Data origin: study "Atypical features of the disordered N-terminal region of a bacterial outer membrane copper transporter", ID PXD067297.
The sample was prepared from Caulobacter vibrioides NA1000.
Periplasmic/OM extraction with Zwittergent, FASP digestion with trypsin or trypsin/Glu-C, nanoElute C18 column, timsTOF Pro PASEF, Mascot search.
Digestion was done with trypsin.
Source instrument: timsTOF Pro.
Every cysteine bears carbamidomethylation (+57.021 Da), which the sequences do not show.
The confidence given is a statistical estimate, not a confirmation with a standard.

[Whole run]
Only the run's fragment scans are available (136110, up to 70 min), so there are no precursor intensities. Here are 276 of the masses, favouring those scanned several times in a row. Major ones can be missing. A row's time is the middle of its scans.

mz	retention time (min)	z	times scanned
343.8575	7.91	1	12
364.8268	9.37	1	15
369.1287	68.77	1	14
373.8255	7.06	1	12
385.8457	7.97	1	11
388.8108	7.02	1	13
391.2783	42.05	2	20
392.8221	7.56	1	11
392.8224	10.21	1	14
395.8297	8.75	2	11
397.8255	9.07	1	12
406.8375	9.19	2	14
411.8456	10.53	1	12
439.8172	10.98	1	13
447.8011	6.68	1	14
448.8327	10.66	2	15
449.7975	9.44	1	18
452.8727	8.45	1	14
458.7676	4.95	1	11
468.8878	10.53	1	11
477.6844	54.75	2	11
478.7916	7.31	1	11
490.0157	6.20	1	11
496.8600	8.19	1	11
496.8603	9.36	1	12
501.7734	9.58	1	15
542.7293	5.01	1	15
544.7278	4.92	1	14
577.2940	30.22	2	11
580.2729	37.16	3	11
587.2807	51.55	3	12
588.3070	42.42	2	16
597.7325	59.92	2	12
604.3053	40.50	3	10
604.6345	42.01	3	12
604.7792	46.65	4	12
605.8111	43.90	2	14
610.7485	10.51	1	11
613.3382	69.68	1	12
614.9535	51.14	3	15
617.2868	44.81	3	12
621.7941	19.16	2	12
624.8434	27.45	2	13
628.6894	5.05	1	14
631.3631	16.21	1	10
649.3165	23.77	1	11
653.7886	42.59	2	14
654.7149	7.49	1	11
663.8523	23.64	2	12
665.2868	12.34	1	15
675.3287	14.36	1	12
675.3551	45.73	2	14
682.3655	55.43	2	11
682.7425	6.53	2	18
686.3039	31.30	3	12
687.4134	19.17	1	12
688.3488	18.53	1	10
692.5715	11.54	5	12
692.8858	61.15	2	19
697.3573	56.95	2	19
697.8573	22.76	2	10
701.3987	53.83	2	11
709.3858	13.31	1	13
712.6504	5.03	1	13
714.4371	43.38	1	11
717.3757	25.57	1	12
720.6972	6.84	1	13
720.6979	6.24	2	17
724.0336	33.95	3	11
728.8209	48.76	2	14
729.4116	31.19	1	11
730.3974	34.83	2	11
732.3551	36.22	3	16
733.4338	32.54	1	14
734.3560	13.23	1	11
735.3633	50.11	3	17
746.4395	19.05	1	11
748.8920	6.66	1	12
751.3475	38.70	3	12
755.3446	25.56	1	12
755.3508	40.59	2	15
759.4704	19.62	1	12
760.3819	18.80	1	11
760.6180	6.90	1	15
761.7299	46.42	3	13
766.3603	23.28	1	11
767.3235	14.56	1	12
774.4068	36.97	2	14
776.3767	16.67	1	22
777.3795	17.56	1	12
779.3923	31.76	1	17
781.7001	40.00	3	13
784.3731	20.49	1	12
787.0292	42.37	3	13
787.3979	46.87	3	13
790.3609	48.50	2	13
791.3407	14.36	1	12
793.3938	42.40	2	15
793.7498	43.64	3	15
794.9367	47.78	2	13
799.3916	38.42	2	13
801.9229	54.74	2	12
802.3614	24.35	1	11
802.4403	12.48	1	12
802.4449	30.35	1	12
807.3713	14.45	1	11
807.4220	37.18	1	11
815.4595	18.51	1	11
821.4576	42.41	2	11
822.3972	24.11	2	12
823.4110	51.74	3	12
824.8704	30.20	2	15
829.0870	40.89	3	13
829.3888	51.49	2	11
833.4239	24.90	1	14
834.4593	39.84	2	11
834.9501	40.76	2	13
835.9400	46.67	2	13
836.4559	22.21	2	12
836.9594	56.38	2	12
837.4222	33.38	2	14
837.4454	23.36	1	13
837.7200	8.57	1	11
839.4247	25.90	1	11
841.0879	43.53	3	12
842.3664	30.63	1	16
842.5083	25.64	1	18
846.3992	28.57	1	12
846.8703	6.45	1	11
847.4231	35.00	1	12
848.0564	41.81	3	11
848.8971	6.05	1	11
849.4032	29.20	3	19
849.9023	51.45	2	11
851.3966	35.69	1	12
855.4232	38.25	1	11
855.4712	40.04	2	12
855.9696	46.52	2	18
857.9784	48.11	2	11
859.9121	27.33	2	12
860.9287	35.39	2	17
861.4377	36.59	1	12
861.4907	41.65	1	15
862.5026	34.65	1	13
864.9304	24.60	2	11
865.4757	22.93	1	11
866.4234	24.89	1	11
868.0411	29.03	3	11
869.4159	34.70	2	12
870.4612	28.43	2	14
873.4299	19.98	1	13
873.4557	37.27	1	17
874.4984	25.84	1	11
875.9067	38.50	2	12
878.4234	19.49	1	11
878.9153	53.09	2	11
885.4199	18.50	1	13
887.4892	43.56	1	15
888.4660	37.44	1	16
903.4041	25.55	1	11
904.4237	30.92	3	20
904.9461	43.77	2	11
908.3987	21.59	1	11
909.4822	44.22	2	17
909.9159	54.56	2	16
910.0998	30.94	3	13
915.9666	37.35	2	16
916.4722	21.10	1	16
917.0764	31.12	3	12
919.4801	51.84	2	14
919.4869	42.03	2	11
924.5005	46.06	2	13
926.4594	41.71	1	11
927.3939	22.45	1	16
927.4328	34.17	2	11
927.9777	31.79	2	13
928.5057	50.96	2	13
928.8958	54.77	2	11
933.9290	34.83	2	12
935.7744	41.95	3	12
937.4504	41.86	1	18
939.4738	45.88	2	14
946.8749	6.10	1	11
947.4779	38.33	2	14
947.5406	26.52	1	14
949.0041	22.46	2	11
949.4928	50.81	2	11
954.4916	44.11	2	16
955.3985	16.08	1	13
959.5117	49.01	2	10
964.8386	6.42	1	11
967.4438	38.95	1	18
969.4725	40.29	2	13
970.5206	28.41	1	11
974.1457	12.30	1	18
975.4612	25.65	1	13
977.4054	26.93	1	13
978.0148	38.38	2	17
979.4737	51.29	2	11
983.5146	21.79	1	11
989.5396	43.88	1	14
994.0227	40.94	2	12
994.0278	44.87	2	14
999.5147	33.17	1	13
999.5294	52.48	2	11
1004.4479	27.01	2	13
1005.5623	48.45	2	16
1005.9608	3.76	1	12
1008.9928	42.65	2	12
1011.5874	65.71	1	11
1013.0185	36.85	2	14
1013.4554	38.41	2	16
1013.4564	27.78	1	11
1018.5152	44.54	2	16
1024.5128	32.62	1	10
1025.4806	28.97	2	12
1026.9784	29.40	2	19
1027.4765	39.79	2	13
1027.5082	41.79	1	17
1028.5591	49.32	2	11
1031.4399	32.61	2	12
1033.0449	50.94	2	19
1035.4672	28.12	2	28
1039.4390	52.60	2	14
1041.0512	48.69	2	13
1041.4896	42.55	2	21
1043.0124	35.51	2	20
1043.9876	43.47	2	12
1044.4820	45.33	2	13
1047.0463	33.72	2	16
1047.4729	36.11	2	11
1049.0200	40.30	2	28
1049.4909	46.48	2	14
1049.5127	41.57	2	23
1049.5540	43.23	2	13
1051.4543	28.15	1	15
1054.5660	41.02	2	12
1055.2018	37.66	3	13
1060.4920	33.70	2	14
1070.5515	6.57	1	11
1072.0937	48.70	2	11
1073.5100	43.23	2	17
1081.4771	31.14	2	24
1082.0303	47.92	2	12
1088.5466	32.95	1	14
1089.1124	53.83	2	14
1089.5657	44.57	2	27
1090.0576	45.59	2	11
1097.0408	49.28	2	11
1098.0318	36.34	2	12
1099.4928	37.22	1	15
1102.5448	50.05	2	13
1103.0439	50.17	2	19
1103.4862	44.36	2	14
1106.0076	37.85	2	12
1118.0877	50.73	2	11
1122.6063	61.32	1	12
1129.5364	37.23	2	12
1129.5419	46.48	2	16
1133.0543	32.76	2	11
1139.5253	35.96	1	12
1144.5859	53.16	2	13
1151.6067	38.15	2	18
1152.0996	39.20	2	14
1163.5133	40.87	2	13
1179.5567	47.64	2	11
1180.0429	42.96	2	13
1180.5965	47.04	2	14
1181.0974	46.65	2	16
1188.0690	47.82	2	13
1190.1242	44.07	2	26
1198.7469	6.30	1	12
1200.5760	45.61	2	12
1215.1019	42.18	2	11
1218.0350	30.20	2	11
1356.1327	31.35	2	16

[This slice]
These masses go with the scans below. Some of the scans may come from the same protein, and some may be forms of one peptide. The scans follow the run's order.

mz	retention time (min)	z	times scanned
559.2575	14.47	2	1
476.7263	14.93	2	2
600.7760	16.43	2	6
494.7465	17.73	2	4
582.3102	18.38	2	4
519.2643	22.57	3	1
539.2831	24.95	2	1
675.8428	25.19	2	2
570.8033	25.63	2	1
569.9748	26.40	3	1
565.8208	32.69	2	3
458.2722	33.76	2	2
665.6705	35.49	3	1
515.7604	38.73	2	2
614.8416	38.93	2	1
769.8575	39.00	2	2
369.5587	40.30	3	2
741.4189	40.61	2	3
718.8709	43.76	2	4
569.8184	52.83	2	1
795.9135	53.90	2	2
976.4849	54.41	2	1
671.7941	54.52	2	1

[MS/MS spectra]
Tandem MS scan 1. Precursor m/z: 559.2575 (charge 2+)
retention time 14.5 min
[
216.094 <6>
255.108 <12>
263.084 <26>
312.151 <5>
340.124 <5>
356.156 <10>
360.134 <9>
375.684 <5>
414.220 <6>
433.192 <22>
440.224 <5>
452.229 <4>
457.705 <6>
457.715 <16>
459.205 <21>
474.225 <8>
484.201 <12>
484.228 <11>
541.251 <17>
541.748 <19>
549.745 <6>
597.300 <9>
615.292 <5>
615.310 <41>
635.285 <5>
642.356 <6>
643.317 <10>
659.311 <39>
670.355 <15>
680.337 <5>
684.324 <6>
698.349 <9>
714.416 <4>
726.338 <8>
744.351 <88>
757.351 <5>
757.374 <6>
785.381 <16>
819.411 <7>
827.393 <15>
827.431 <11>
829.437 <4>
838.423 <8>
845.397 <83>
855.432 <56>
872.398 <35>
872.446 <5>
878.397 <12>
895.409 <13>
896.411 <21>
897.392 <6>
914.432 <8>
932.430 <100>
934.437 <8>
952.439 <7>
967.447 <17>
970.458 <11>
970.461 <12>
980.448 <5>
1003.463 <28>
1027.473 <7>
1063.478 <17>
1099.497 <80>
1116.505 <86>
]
Sequence: GGASTERPVDE
Assignment confidence: firm
From: SalR-family ligand-binding transcriptional regulator (CCNA_02401, A0A0H3CAD0)
Assigned peaks: 255.11 [b4-H2O], 263.08 [y2], 356.16 [b5-H2O], 457.72 [y8-H2O++], 459.21 [y4], 597.30 [y5-H2O], 615.31 [y5], 659.31 [b7], 726.34 [y6-H2O], 744.35 [y6], 827.39 [y7-H2O], 827.43 [a9], 845.40 [y7], 855.43 [b9], 914.43 [y8-H2O], 932.43 [y8], 952.44 [b10-H2O], 970.46 [b10], 1003.46 [y9]

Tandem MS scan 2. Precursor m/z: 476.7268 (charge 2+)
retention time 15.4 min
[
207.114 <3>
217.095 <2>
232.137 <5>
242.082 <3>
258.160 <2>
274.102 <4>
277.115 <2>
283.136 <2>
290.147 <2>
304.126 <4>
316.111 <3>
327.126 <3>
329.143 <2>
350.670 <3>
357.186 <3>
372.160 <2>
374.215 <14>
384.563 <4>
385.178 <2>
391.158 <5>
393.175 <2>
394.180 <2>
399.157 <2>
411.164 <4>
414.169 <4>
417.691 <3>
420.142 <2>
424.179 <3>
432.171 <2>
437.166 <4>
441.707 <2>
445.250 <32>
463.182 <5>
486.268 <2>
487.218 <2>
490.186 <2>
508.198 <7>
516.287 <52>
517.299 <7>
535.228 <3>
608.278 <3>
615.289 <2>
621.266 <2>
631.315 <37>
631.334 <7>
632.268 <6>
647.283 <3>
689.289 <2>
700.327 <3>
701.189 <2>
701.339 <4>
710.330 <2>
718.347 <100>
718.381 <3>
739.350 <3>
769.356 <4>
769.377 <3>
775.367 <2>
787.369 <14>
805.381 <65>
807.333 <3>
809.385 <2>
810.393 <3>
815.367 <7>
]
Sequence: FSSDAAAAGR
Assignment confidence: firm
From: Aminopeptidase N (pepN, P37893)
Assigned peaks: 207.11 [a2], 217.10 [b2-H2O], 232.14 [y2], 274.10 [internal SDA], 304.13 [b3-H2O], 329.14 [internal DAAA], 350.67 [y8-H2O++], 357.19 [y4-NH3], 374.22 [y4], 437.17 [b4], 445.25 [y5], 490.19 [b5-H2O], 508.20 [b5], 516.29 [y6], 631.32 [y7], 632.27 [b7-H2O], 700.33 [y8-H2O], 718.35 [y8], 787.37 [y9-H2O], 805.38 [y9]

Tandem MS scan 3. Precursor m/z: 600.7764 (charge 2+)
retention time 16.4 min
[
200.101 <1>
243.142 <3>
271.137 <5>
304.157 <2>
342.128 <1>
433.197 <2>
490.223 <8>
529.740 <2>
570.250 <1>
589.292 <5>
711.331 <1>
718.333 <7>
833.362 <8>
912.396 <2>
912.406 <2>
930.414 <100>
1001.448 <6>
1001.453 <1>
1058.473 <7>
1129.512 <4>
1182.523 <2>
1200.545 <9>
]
Sequence: AAGAPDEVGEER
Assignment confidence: firm
From: Aminopeptidase N (pepN, P37893)
Assigned peaks: 200.10 [b3], 243.14 [a4], 271.14 [b4], 304.16 [y2], 342.13 [internal PDE], 433.20 [y3], 490.22 [y4], 529.74 [y10++], 589.29 [y5], 711.33 [b8], 718.33 [y6], 833.36 [y7], 912.41 [y8-H2O], 930.41 [y8], 1001.45 [y9], 1058.47 [y10], 1129.51 [y11], 1200.55 [precursor]

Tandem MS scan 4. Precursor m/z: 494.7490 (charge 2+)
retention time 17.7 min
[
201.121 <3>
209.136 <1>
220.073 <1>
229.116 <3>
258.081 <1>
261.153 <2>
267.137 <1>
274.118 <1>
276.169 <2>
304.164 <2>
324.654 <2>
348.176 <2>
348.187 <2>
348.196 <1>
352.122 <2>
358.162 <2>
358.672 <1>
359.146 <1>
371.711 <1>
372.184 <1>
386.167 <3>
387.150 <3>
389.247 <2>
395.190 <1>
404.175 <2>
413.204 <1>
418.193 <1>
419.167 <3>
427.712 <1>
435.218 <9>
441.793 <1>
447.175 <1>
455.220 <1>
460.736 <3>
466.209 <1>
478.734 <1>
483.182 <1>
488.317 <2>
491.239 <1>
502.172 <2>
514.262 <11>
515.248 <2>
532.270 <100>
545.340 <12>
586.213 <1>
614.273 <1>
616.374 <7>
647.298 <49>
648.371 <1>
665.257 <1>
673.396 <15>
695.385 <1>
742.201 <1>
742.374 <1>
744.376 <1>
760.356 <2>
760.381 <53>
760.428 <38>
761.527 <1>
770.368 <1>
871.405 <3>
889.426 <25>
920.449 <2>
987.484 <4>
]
Sequence: VEIDPSSNK
Assignment confidence: firm
From: Aminopeptidase N (pepN, P37893)
Assigned peaks: 201.12 [a2], 229.12 [b2], 261.15 [y2], 348.19 [y3], 358.16 [internal EID], 372.18 [y7-NH3++], 386.17 [internal PSSN], 387.15 [internal DPSS], 413.20 [internal IDPS], 418.19 [y4-NH3], 435.22 [y4], 514.26 [y5-H2O], 515.25 [y5-NH3], 532.27 [y5], 647.30 [y6], 742.37 [y7-H2O], 760.38 [y7], 871.41 [y8-H2O], 889.43 [y8]

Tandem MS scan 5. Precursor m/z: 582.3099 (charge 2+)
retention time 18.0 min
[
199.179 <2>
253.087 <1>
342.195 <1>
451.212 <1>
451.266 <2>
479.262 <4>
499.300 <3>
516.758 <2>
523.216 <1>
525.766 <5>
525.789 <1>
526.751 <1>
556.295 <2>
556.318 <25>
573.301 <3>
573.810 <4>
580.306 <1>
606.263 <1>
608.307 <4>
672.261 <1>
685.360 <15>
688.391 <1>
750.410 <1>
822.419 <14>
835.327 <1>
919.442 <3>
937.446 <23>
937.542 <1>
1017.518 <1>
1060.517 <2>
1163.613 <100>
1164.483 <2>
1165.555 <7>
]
Sequence: LIDHEGPQVR
Assignment confidence: firm
From: SalR-family ligand-binding transcriptional regulator (CCNA_02401, A0A0H3CAD0)
Assigned peaks: 199.18 [a2], 451.27 [a4], 479.26 [b4], 499.30 [y4], 516.76 [y9-H2O++], 525.77 [y9++], 556.32 [y5], 573.30 [precursor-H2O++], 580.31 [a5], 608.31 [b5], 685.36 [y6], 822.42 [y7], 919.44 [y8-H2O], 937.45 [y8], 1163.61 [precursor]

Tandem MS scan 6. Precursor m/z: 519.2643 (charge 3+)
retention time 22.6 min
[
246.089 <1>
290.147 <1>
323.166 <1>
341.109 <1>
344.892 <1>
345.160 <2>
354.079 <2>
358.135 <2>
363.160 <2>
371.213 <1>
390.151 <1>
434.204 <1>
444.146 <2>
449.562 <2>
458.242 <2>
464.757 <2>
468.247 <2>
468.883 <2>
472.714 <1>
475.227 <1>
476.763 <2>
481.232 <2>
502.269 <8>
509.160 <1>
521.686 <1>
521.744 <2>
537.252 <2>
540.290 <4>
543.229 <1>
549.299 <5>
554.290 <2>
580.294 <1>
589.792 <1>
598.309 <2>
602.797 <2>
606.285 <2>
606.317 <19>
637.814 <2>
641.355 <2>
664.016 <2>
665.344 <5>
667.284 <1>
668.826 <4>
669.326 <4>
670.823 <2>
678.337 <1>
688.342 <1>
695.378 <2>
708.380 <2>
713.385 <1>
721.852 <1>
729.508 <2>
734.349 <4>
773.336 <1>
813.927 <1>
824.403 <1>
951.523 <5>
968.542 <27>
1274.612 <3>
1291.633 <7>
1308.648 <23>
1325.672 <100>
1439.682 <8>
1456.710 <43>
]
Sequence: VMNNEPNVRPVMR
Assignment confidence: good
From: SalR-family ligand-binding transcriptional regulator (CCNA_02401, A0A0H3CAD0)
Assigned peaks: 246.09 [internal MN], 345.16 [b3], 358.14 [internal NNE], 540.29 [y9-H2O++], 549.30 [y9++], 606.32 [y10++], 641.36 [y5-NH3], 667.28 [b6-H2O], 951.52 [y8-NH3], 968.54 [y8], 1308.65 [y11-NH3], 1325.67 [y11], 1439.68 [y12-NH3], 1456.71 [y12]

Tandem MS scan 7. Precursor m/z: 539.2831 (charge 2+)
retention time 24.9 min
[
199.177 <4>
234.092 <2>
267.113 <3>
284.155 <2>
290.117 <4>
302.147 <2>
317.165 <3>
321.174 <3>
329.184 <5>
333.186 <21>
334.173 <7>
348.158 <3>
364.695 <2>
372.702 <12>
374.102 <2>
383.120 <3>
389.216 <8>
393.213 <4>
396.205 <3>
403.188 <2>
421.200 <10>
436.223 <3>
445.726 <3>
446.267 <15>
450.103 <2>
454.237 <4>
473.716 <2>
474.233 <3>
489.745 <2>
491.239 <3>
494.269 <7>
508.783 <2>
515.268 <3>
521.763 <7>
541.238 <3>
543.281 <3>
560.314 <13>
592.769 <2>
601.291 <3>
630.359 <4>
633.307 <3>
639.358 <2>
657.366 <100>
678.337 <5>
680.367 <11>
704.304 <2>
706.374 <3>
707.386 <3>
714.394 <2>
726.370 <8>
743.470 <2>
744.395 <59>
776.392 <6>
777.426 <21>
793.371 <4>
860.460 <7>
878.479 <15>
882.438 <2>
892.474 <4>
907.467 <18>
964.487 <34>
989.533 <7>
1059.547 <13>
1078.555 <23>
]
Sequence: LGYSPNLSAR
Assignment confidence: firm
From: SalR-family ligand-binding transcriptional regulator (CCNA_02401, A0A0H3CAD0)
Assigned peaks: 329.18 [y6++], 333.19 [y3], 334.17 [b3], 372.70 [y7++], 393.21 [a4], 421.20 [b4], 445.73 [y8-NH3++], 446.27 [y4], 454.24 [y8++], 474.23 [y9-NH3++], 543.28 [y5-NH3], 560.31 [y5], 639.36 [y6-H2O], 657.37 [y6], 744.40 [y7], 907.47 [y8], 964.49 [y9]

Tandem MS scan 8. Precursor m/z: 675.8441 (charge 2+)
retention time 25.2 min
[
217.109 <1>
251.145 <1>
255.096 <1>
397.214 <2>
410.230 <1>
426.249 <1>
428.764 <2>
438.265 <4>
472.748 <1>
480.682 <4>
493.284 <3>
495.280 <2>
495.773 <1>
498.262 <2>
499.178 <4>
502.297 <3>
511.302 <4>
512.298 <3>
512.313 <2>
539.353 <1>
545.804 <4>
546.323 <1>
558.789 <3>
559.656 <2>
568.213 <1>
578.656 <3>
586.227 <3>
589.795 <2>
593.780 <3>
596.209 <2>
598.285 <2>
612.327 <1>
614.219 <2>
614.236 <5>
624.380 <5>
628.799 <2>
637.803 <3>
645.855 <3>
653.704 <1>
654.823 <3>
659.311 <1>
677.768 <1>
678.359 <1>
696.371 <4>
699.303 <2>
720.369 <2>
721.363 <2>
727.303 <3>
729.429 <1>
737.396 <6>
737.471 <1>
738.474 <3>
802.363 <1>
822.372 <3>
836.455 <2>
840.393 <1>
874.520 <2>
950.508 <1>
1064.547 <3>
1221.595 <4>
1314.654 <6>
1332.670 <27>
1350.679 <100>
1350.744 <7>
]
Sequence: EMTDHLIGLGHK
Assignment confidence: good
From: SalR-family ligand-binding transcriptional regulator (CCNA_02401, A0A0H3CAD0)
Assigned peaks: 495.28 [y9++], 511.30 [y5], 545.80 [y10++], 586.23 [a5], 593.78 [b11-H2O++], 596.21 [b5-H2O], 614.22 [b5], 624.38 [y6], 727.30 [b6], 737.47 [y7], 822.37 [b7-H2O], 840.39 [b7], 874.52 [y8], 1350.68 [precursor]

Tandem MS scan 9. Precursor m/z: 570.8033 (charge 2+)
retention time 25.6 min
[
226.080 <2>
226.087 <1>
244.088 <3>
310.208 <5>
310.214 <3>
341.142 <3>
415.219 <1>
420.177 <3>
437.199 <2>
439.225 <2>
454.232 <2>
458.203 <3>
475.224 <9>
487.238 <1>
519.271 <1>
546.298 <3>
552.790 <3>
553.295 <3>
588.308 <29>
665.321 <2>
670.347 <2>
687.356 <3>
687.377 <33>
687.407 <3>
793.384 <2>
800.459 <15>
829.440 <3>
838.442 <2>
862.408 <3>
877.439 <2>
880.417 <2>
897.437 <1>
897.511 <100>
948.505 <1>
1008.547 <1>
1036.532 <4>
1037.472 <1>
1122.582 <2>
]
Sequence: NEPLVLNGER
Assignment confidence: firm
From: Aminopeptidase N (pepN, P37893)
Assigned peaks: 226.08 [b2-H2O], 310.21 [internal PLV], 341.14 [b3], 437.20 [b4-NH3], 454.23 [b4], 458.20 [y4-NH3], 475.22 [y4], 553.30 [b5], 588.31 [y5], 670.35 [y6-NH3], 687.38 [y6], 800.46 [y7], 897.51 [y8], 1008.55 [y9-H2O]

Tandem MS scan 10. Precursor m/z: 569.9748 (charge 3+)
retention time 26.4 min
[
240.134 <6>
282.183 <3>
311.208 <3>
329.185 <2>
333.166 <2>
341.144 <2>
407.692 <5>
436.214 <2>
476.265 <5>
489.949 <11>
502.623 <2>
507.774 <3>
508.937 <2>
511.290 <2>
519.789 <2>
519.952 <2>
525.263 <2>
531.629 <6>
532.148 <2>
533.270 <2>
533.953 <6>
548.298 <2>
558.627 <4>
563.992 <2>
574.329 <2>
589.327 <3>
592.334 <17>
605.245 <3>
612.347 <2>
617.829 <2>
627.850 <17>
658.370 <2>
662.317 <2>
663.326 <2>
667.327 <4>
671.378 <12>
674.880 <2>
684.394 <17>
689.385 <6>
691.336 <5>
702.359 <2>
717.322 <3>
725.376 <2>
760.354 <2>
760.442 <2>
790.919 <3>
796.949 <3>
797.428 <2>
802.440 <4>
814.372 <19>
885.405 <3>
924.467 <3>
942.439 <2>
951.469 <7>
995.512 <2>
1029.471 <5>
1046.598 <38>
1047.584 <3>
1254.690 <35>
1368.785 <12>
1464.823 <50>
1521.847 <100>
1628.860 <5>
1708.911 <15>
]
Sequence: DAGPLAHPVRPSSYLK
Assignment confidence: firm
From: Aminopeptidase N (pepN, P37893)
Assigned peaks: 341.14 [b4], 436.21 [b5-H2O], 507.77 [b10++], 525.26 [b6], 531.63 [y15+++], 592.33 [y10++], 627.85 [y11++], 662.32 [b7], 684.39 [y12++], 796.95 [y15++], 1046.60 [y9], 1254.69 [y11], 1464.82 [y13], 1521.85 [y14]

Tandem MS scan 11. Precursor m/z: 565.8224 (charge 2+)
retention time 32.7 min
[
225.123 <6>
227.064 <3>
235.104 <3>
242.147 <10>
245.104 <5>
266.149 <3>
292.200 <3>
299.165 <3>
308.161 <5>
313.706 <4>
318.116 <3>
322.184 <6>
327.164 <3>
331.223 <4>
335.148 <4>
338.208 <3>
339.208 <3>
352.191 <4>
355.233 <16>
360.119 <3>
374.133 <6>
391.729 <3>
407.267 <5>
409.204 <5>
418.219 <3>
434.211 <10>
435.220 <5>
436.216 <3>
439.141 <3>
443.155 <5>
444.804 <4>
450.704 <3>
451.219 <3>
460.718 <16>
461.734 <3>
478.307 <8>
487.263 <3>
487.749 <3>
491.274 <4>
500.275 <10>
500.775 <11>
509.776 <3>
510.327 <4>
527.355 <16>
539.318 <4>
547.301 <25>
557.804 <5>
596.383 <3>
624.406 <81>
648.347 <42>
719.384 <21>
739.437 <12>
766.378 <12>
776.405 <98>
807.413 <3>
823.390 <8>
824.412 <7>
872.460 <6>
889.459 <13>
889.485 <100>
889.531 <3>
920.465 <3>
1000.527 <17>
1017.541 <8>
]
Sequence: IQLGATLVCR
Assignment confidence: firm
From: SalR-family ligand-binding transcriptional regulator (CCNA_02401, A0A0H3CAD0)
Assigned peaks: 225.12 [b2-NH3], 242.15 [b2], 335.15 [y2], 338.21 [b3-NH3], 355.23 [b3], 500.28 [y9-H2O++], 500.78 [y9-H2O++ iso1], 547.30 [y4], 648.35 [y5], 719.38 [y6], 776.41 [y7], 872.46 [y8-NH3], 889.49 [y8], 1000.53 [y9-NH3], 1017.54 [y9]

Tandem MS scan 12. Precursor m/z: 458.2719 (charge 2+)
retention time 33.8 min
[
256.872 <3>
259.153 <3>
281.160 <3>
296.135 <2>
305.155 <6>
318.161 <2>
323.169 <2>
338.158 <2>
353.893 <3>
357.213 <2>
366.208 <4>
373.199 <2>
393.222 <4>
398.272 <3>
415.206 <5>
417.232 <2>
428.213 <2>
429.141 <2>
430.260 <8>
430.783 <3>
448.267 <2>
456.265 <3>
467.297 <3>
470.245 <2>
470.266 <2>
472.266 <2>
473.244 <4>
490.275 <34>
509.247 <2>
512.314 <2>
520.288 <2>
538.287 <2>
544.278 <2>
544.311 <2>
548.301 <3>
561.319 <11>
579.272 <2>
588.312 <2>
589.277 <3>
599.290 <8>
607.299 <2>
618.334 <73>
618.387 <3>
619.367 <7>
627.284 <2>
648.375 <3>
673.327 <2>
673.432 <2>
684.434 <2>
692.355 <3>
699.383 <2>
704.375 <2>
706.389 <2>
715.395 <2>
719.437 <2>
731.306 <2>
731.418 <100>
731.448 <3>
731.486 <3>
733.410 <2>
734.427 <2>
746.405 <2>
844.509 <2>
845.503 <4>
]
Sequence: AILGAPAFR
Assignment confidence: firm
From: Aminopeptidase N (pepN, P37893)
Assigned peaks: 281.16 [y5++], 366.21 [y7++], 393.22 [y3], 472.27 [y4-H2O], 473.24 [y4-NH3], 490.28 [y4], 561.32 [y5], 618.33 [y6], 731.42 [y7], 844.51 [y8]

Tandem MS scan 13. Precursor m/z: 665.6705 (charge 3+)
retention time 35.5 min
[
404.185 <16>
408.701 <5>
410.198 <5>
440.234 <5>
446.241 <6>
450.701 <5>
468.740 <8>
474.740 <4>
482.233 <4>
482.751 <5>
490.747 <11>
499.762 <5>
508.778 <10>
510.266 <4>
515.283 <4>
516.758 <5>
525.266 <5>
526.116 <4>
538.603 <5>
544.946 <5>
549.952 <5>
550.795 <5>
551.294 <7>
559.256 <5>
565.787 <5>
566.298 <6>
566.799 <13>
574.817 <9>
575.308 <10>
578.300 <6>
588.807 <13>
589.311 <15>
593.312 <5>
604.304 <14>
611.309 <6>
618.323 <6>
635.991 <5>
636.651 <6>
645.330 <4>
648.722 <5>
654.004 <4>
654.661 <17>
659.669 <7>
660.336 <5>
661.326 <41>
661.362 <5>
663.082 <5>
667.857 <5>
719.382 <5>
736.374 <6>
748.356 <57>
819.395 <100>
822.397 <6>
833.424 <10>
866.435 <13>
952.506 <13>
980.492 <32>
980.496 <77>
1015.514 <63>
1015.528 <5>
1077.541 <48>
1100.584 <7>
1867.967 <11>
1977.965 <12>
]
Sequence: FPHLLSNGNPVASGSLDGGR
Assignment confidence: good
From: Aminopeptidase N (pepN, P37893)
Assigned peaks: 404.19 [y4], 410.20 [y9++], 482.23 [b9-NH3++], 490.75 [b9++], 588.81 [b11++], 589.31 [b11++ iso1], 604.30 [y6], 659.67 [precursor-H2O+++], 661.33 [y7], 667.86 [b13++], 748.36 [y8], 819.40 [y9], 866.44 [b8], 980.50 [b9], 1015.51 [y11], 1077.54 [b10]

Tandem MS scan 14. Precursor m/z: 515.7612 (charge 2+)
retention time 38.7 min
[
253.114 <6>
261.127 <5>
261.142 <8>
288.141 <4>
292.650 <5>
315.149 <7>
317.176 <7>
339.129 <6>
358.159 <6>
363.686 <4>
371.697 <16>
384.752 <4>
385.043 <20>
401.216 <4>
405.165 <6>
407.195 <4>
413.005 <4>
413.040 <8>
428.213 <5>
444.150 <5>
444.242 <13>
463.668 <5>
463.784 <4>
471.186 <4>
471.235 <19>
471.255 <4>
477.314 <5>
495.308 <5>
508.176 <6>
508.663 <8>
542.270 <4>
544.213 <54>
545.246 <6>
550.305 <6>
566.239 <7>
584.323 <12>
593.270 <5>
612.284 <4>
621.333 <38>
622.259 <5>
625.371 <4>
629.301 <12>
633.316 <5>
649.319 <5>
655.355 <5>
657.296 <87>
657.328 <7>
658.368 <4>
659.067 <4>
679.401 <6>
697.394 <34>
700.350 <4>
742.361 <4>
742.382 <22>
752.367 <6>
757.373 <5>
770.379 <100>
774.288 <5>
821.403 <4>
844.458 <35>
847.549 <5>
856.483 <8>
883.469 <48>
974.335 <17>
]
Sequence: DAGYHLLIE
Assignment confidence: firm
From: SalR-family ligand-binding transcriptional regulator (CCNA_02401, A0A0H3CAD0)
Assigned peaks: 261.14 [y2], 471.24 [internal GYHL], 477.31 [internal HLLI], 544.21 [b5], 629.30 [a6], 657.30 [b6], 742.38 [a7], 752.37 [b7-H2O], 770.38 [b7], 844.46 [y7], 883.47 [b8]

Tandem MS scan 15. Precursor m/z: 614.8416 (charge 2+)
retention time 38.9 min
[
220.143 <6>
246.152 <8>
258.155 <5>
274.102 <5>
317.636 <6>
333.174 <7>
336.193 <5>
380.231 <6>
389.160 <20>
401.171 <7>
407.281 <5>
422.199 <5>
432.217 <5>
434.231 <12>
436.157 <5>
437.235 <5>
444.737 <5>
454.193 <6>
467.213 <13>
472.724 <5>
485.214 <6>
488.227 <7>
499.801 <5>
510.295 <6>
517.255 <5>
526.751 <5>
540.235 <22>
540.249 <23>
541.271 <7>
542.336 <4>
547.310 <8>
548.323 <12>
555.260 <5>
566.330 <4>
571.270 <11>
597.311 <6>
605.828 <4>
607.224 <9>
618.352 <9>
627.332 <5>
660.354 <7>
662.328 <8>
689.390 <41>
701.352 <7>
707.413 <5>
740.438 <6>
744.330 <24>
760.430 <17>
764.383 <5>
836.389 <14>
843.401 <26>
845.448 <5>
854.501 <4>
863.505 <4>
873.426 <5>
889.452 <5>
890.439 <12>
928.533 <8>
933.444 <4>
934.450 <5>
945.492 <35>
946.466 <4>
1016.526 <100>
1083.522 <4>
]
Sequence: LVAGDLDVLADK
Assignment confidence: fair
From: Aminopeptidase N (pepN, P37893), if the peptide is right
Assigned peaks: 333.17 [y3], 444.74 [y8++], 605.83 [precursor-H2O++], 660.35 [y6], 945.49 [y9], 1016.53 [y10]

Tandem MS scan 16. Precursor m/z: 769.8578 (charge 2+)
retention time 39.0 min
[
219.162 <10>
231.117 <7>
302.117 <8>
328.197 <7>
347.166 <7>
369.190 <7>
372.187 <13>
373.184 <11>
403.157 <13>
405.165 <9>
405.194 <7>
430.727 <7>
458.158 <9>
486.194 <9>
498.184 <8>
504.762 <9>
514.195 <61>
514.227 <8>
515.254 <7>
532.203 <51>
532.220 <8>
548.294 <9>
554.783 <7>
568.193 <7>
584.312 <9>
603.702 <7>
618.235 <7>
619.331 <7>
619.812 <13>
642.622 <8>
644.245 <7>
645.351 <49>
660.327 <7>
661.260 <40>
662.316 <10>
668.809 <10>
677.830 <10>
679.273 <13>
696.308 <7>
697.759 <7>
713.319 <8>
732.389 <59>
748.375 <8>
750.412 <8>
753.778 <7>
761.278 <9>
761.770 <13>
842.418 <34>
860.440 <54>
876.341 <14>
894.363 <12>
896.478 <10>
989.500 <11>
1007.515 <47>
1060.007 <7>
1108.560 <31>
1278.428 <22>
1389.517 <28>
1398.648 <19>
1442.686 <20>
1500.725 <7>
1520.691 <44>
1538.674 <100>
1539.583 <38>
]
Sequence: [Gln->pyro-Glu]-QGDFTFQSGLEQAK
Assignment confidence: good
From: SalR-family ligand-binding transcriptional regulator (CCNA_02401, A0A0H3CAD0)
Assigned peaks: 328.20 [y3-H2O], 430.73 [y8++], 514.20 [b5-H2O], 532.20 [b5], 554.78 [y10++], 619.81 [y11-NH3++], 645.35 [y6], 661.26 [b6-H2O], 679.27 [b6], 732.39 [y7], 860.44 [y8], 876.34 [b8-H2O], 894.36 [b8], 989.50 [y9-H2O], 1007.52 [y9], 1108.56 [y10]

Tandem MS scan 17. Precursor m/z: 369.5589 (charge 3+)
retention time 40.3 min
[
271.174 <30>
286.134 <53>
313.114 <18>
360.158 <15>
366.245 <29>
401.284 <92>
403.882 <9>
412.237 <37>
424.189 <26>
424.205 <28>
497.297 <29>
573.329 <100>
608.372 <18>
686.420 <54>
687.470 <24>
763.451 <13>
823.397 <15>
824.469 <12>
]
Sequence: IAVHLGDLLR
Assignment confidence: firm
From: Aminopeptidase N (pepN, P37893)
Assigned peaks: 271.17 [y2-NH3], 401.28 [y3], 412.24 [y7++], 497.30 [y9++], 573.33 [y5], 686.42 [y6]

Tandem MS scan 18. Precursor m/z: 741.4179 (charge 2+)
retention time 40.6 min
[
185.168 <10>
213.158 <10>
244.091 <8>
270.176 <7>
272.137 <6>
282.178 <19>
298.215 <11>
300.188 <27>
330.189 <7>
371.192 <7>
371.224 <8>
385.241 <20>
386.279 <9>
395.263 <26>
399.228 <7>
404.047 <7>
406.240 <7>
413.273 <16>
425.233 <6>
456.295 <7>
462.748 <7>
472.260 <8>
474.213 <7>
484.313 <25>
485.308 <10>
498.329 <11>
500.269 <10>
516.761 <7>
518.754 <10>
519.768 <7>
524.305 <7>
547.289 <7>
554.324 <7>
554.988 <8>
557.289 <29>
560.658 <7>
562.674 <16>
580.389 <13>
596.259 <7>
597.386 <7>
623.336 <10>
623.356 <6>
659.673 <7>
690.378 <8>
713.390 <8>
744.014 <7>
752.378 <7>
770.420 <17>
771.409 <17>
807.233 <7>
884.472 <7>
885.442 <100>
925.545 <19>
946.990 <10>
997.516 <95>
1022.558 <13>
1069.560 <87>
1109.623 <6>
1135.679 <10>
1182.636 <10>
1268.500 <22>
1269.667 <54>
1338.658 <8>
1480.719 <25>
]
Sequence: LVSIAIDGRPLAAGE
Assignment confidence: firm
From: Aminopeptidase N (pepN, P37893)
Assigned peaks: 185.17 [a2], 213.16 [b2], 282.18 [b3-H2O], 300.19 [b3], 371.22 [internal VSIA], 385.24 [internal SIAI], 395.26 [b4-H2O], 413.27 [b4], 484.31 [b5], 557.29 [y6], 597.39 [b6], 713.39 [y7], 770.42 [y8], 885.44 [y9], 925.55 [b9], 1069.56 [y11], 1135.68 [b11], 1182.64 [y12], 1269.67 [y13]

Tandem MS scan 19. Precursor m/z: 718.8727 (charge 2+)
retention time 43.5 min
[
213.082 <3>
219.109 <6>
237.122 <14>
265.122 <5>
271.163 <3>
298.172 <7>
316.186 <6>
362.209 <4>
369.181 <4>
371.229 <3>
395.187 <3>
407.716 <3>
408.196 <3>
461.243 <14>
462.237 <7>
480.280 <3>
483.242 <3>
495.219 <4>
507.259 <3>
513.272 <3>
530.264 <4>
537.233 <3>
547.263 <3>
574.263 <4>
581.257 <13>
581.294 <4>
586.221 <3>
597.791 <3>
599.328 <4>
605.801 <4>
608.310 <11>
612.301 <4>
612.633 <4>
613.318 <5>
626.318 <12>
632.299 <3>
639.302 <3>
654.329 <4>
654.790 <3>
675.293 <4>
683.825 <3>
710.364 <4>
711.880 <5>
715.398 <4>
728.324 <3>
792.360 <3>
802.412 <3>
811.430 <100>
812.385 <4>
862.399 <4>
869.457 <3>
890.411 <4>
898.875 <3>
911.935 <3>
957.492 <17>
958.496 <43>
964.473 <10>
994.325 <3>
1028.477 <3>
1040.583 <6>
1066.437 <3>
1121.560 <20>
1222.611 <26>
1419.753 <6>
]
Sequence: TITYFPDRPDVL
Assignment confidence: good
From: Aminopeptidase N (pepN, P37893)
Assigned peaks: 316.19 [b3], 461.24 [b4-H2O], 608.31 [b5-H2O], 626.32 [b5], 710.36 [precursor-NH3++], 811.43 [y7], 958.50 [y8], 1121.56 [y9], 1222.61 [y10]

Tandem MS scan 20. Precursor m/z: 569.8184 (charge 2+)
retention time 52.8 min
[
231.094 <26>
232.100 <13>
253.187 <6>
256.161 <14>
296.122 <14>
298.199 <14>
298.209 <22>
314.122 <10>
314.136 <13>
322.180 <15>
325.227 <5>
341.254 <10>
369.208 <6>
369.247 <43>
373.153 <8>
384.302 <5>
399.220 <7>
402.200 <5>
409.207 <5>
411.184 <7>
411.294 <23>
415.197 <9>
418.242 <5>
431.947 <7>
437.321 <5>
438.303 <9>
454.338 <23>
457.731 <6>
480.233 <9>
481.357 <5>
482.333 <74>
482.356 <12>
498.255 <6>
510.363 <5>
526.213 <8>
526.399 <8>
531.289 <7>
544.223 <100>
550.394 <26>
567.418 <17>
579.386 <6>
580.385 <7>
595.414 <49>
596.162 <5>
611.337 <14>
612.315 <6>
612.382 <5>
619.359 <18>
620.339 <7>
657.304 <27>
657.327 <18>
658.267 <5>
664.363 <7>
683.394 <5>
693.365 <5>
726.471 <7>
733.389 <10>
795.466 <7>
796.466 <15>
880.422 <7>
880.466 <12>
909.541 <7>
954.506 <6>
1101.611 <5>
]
Sequence: ALLLALPSEPD
Assignment confidence: firm
From: Aminopeptidase N (pepN, P37893)
Assigned peaks: 231.09 [y2], 298.21 [b3], 369.21 [internal ALPS], 411.18 [internal PSEP], 411.29 [b4], 454.34 [a5], 482.33 [b5], 526.21 [y5-H2O], 544.22 [y5], 567.42 [a6], 595.41 [b6], 657.30 [y6], 954.51 [y9]

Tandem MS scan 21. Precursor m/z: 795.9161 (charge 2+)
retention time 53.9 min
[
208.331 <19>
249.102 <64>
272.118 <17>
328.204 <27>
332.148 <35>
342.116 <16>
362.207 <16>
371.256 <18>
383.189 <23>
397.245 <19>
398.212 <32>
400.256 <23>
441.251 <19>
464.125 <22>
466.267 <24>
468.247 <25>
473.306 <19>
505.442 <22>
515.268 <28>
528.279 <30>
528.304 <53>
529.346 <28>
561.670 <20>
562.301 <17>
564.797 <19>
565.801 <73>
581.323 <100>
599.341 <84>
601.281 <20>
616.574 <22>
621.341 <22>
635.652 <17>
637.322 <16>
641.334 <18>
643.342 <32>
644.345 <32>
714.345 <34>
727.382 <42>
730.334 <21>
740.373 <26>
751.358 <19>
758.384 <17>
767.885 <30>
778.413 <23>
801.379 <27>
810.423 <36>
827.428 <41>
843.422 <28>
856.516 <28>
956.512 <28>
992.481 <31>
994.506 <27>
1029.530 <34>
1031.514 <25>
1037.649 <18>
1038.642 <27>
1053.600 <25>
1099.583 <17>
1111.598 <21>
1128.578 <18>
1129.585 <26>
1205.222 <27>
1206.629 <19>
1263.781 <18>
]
Sequence: LTIAEAPDAFVLTTE
Assignment confidence: tentative
From: Aminopeptidase N (pepN, P37893), if the peptide is right
Assigned peaks: 249.10 [y2], 332.15 [y3-H2O], 528.30 [b5], 562.30 [y5], 581.32 [b6-H2O], 599.34 [b6], 643.34 [internal PDAFVL], 992.48 [y9], 1029.53 [b10], 1128.58 [b11]

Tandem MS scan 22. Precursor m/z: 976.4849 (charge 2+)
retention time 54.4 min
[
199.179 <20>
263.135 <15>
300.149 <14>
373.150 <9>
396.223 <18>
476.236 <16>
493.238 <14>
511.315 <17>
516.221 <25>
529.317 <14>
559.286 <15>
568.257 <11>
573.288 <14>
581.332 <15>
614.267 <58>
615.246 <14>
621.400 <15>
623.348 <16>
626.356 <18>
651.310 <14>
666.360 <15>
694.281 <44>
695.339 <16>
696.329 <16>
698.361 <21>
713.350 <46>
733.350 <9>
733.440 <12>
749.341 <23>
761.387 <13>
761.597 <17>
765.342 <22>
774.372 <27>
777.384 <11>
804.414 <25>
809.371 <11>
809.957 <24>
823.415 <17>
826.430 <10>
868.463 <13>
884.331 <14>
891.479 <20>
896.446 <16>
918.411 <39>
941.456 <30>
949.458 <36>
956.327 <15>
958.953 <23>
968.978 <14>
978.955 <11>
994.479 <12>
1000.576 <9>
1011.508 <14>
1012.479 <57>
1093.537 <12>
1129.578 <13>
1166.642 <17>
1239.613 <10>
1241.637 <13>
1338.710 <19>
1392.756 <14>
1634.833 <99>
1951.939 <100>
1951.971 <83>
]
Sequence: TDTPQAVNLADYRPFPF
Assignment confidence: fair
From: Aminopeptidase N (pepN, P37893), if the peptide is right
Assigned peaks: 263.14 [y2], 396.22 [internal PQAV], 614.27 [b6], 623.35 [internal PQAVNL], 695.34 [b7-H2O], 696.33 [b7-NH3], 713.35 [b7], 809.37 [b8-H2O], 826.43 [y6], 941.46 [y7], 994.48 [b10-NH3], 1011.51 [b10], 1012.48 [y8], 1239.61 [y10], 1338.71 [y11], 1634.83 [y14]

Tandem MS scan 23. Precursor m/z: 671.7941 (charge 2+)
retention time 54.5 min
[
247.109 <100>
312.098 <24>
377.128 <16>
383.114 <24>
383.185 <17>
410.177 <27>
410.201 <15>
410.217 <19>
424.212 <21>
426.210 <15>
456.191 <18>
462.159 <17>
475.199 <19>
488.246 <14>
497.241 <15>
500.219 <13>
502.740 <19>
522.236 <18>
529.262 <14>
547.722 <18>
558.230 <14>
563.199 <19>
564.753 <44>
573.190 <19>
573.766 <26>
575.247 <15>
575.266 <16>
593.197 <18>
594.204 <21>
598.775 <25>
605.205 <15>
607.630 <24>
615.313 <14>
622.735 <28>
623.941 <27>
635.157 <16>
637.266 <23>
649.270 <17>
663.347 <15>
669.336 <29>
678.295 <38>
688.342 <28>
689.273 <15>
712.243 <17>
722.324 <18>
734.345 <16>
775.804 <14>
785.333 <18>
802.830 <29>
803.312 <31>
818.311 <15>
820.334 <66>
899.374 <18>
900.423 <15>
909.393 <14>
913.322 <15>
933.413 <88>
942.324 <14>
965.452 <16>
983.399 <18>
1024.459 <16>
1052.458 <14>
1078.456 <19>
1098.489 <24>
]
Sequence: NMTDMIGGLYPM
Assignment confidence: fair
From: Aminopeptidase N (pepN, P37893), if the peptide is right
Assigned peaks: 247.11 [y2], 410.18 [y3], 462.16 [b4], 593.20 [b5], 689.27 [b6-NH3], 803.31 [b8-NH3], 820.33 [b8], 933.41 [b9], 1078.46 [b10-H2O]

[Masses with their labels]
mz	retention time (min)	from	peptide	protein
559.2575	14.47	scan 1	GGASTERPVDE	SalR-family ligand-binding transcriptional regulator (A0A0H3CAD0)
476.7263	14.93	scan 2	FSSDAAAAGR	pepN
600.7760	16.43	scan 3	AAGAPDEVGEER	pepN
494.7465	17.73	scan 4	VEIDPSSNK	pepN
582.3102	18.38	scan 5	LIDHEGPQVR	SalR-family ligand-binding transcriptional regulator (A0A0H3CAD0)
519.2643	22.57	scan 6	VMNNEPNVRPVMR	SalR-family ligand-binding transcriptional regulator (A0A0H3CAD0)
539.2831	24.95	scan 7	LGYSPNLSAR	SalR-family ligand-binding transcriptional regulator (A0A0H3CAD0)
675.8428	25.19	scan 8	EMTDHLIGLGHK	SalR-family ligand-binding transcriptional regulator (A0A0H3CAD0)
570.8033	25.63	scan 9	NEPLVLNGER	pepN
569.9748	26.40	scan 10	DAGPLAHPVRPSSYLK	pepN
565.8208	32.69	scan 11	IQLGATLVCR	SalR-family ligand-binding transcriptional regulator (A0A0H3CAD0)
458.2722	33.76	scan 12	AILGAPAFR	pepN
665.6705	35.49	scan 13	FPHLLSNGNPVASGSLDGGR	pepN
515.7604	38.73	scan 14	DAGYHLLIE	SalR-family ligand-binding transcriptional regulator (A0A0H3CAD0)
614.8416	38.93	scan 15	LVAGDLDVLADK (uncertain)	pepN, if the peptide is right
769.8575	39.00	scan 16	[Gln->pyro-Glu]-QGDFTFQSGLEQAK	SalR-family ligand-binding transcriptional regulator (A0A0H3CAD0)
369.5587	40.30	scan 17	IAVHLGDLLR	pepN
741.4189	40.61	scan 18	LVSIAIDGRPLAAGE	pepN
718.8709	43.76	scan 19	TITYFPDRPDVL	pepN
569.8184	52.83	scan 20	ALLLALPSEPD	pepN
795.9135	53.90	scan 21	LTIAEAPDAFVLTTE (uncertain)	pepN, if the peptide is right
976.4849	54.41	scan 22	TDTPQAVNLADYRPFPF (uncertain)	pepN, if the peptide is right
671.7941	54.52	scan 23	NMTDMIGGLYPM (uncertain)	pepN, if the peptide is right

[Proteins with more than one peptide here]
- Scans 1, 5, 6, 7, 8, 11, 14 and 16: 8 peptides of SalR-family ligand-binding transcriptional regulator (CCNA_02401, A0A0H3CAD0). These scans cover residues 23-35, 45-54, 89-117, 180-191, 230-243 and 323-333 of its 350 residues.
- Scans 2, 3, 4, 9, 10, 12, 13, 17, 18, 19 and 20: 11 peptides of Aminopeptidase N (pepN, P37893). These scans cover residues 50-59, 62-76, 99-107, 130-141, 154-173, 358-373, 395-403, 575-586, 606-616, 640-649 and 661-670 of its 863 residues. Scans 15, 21, 22 and 23 may belong here too.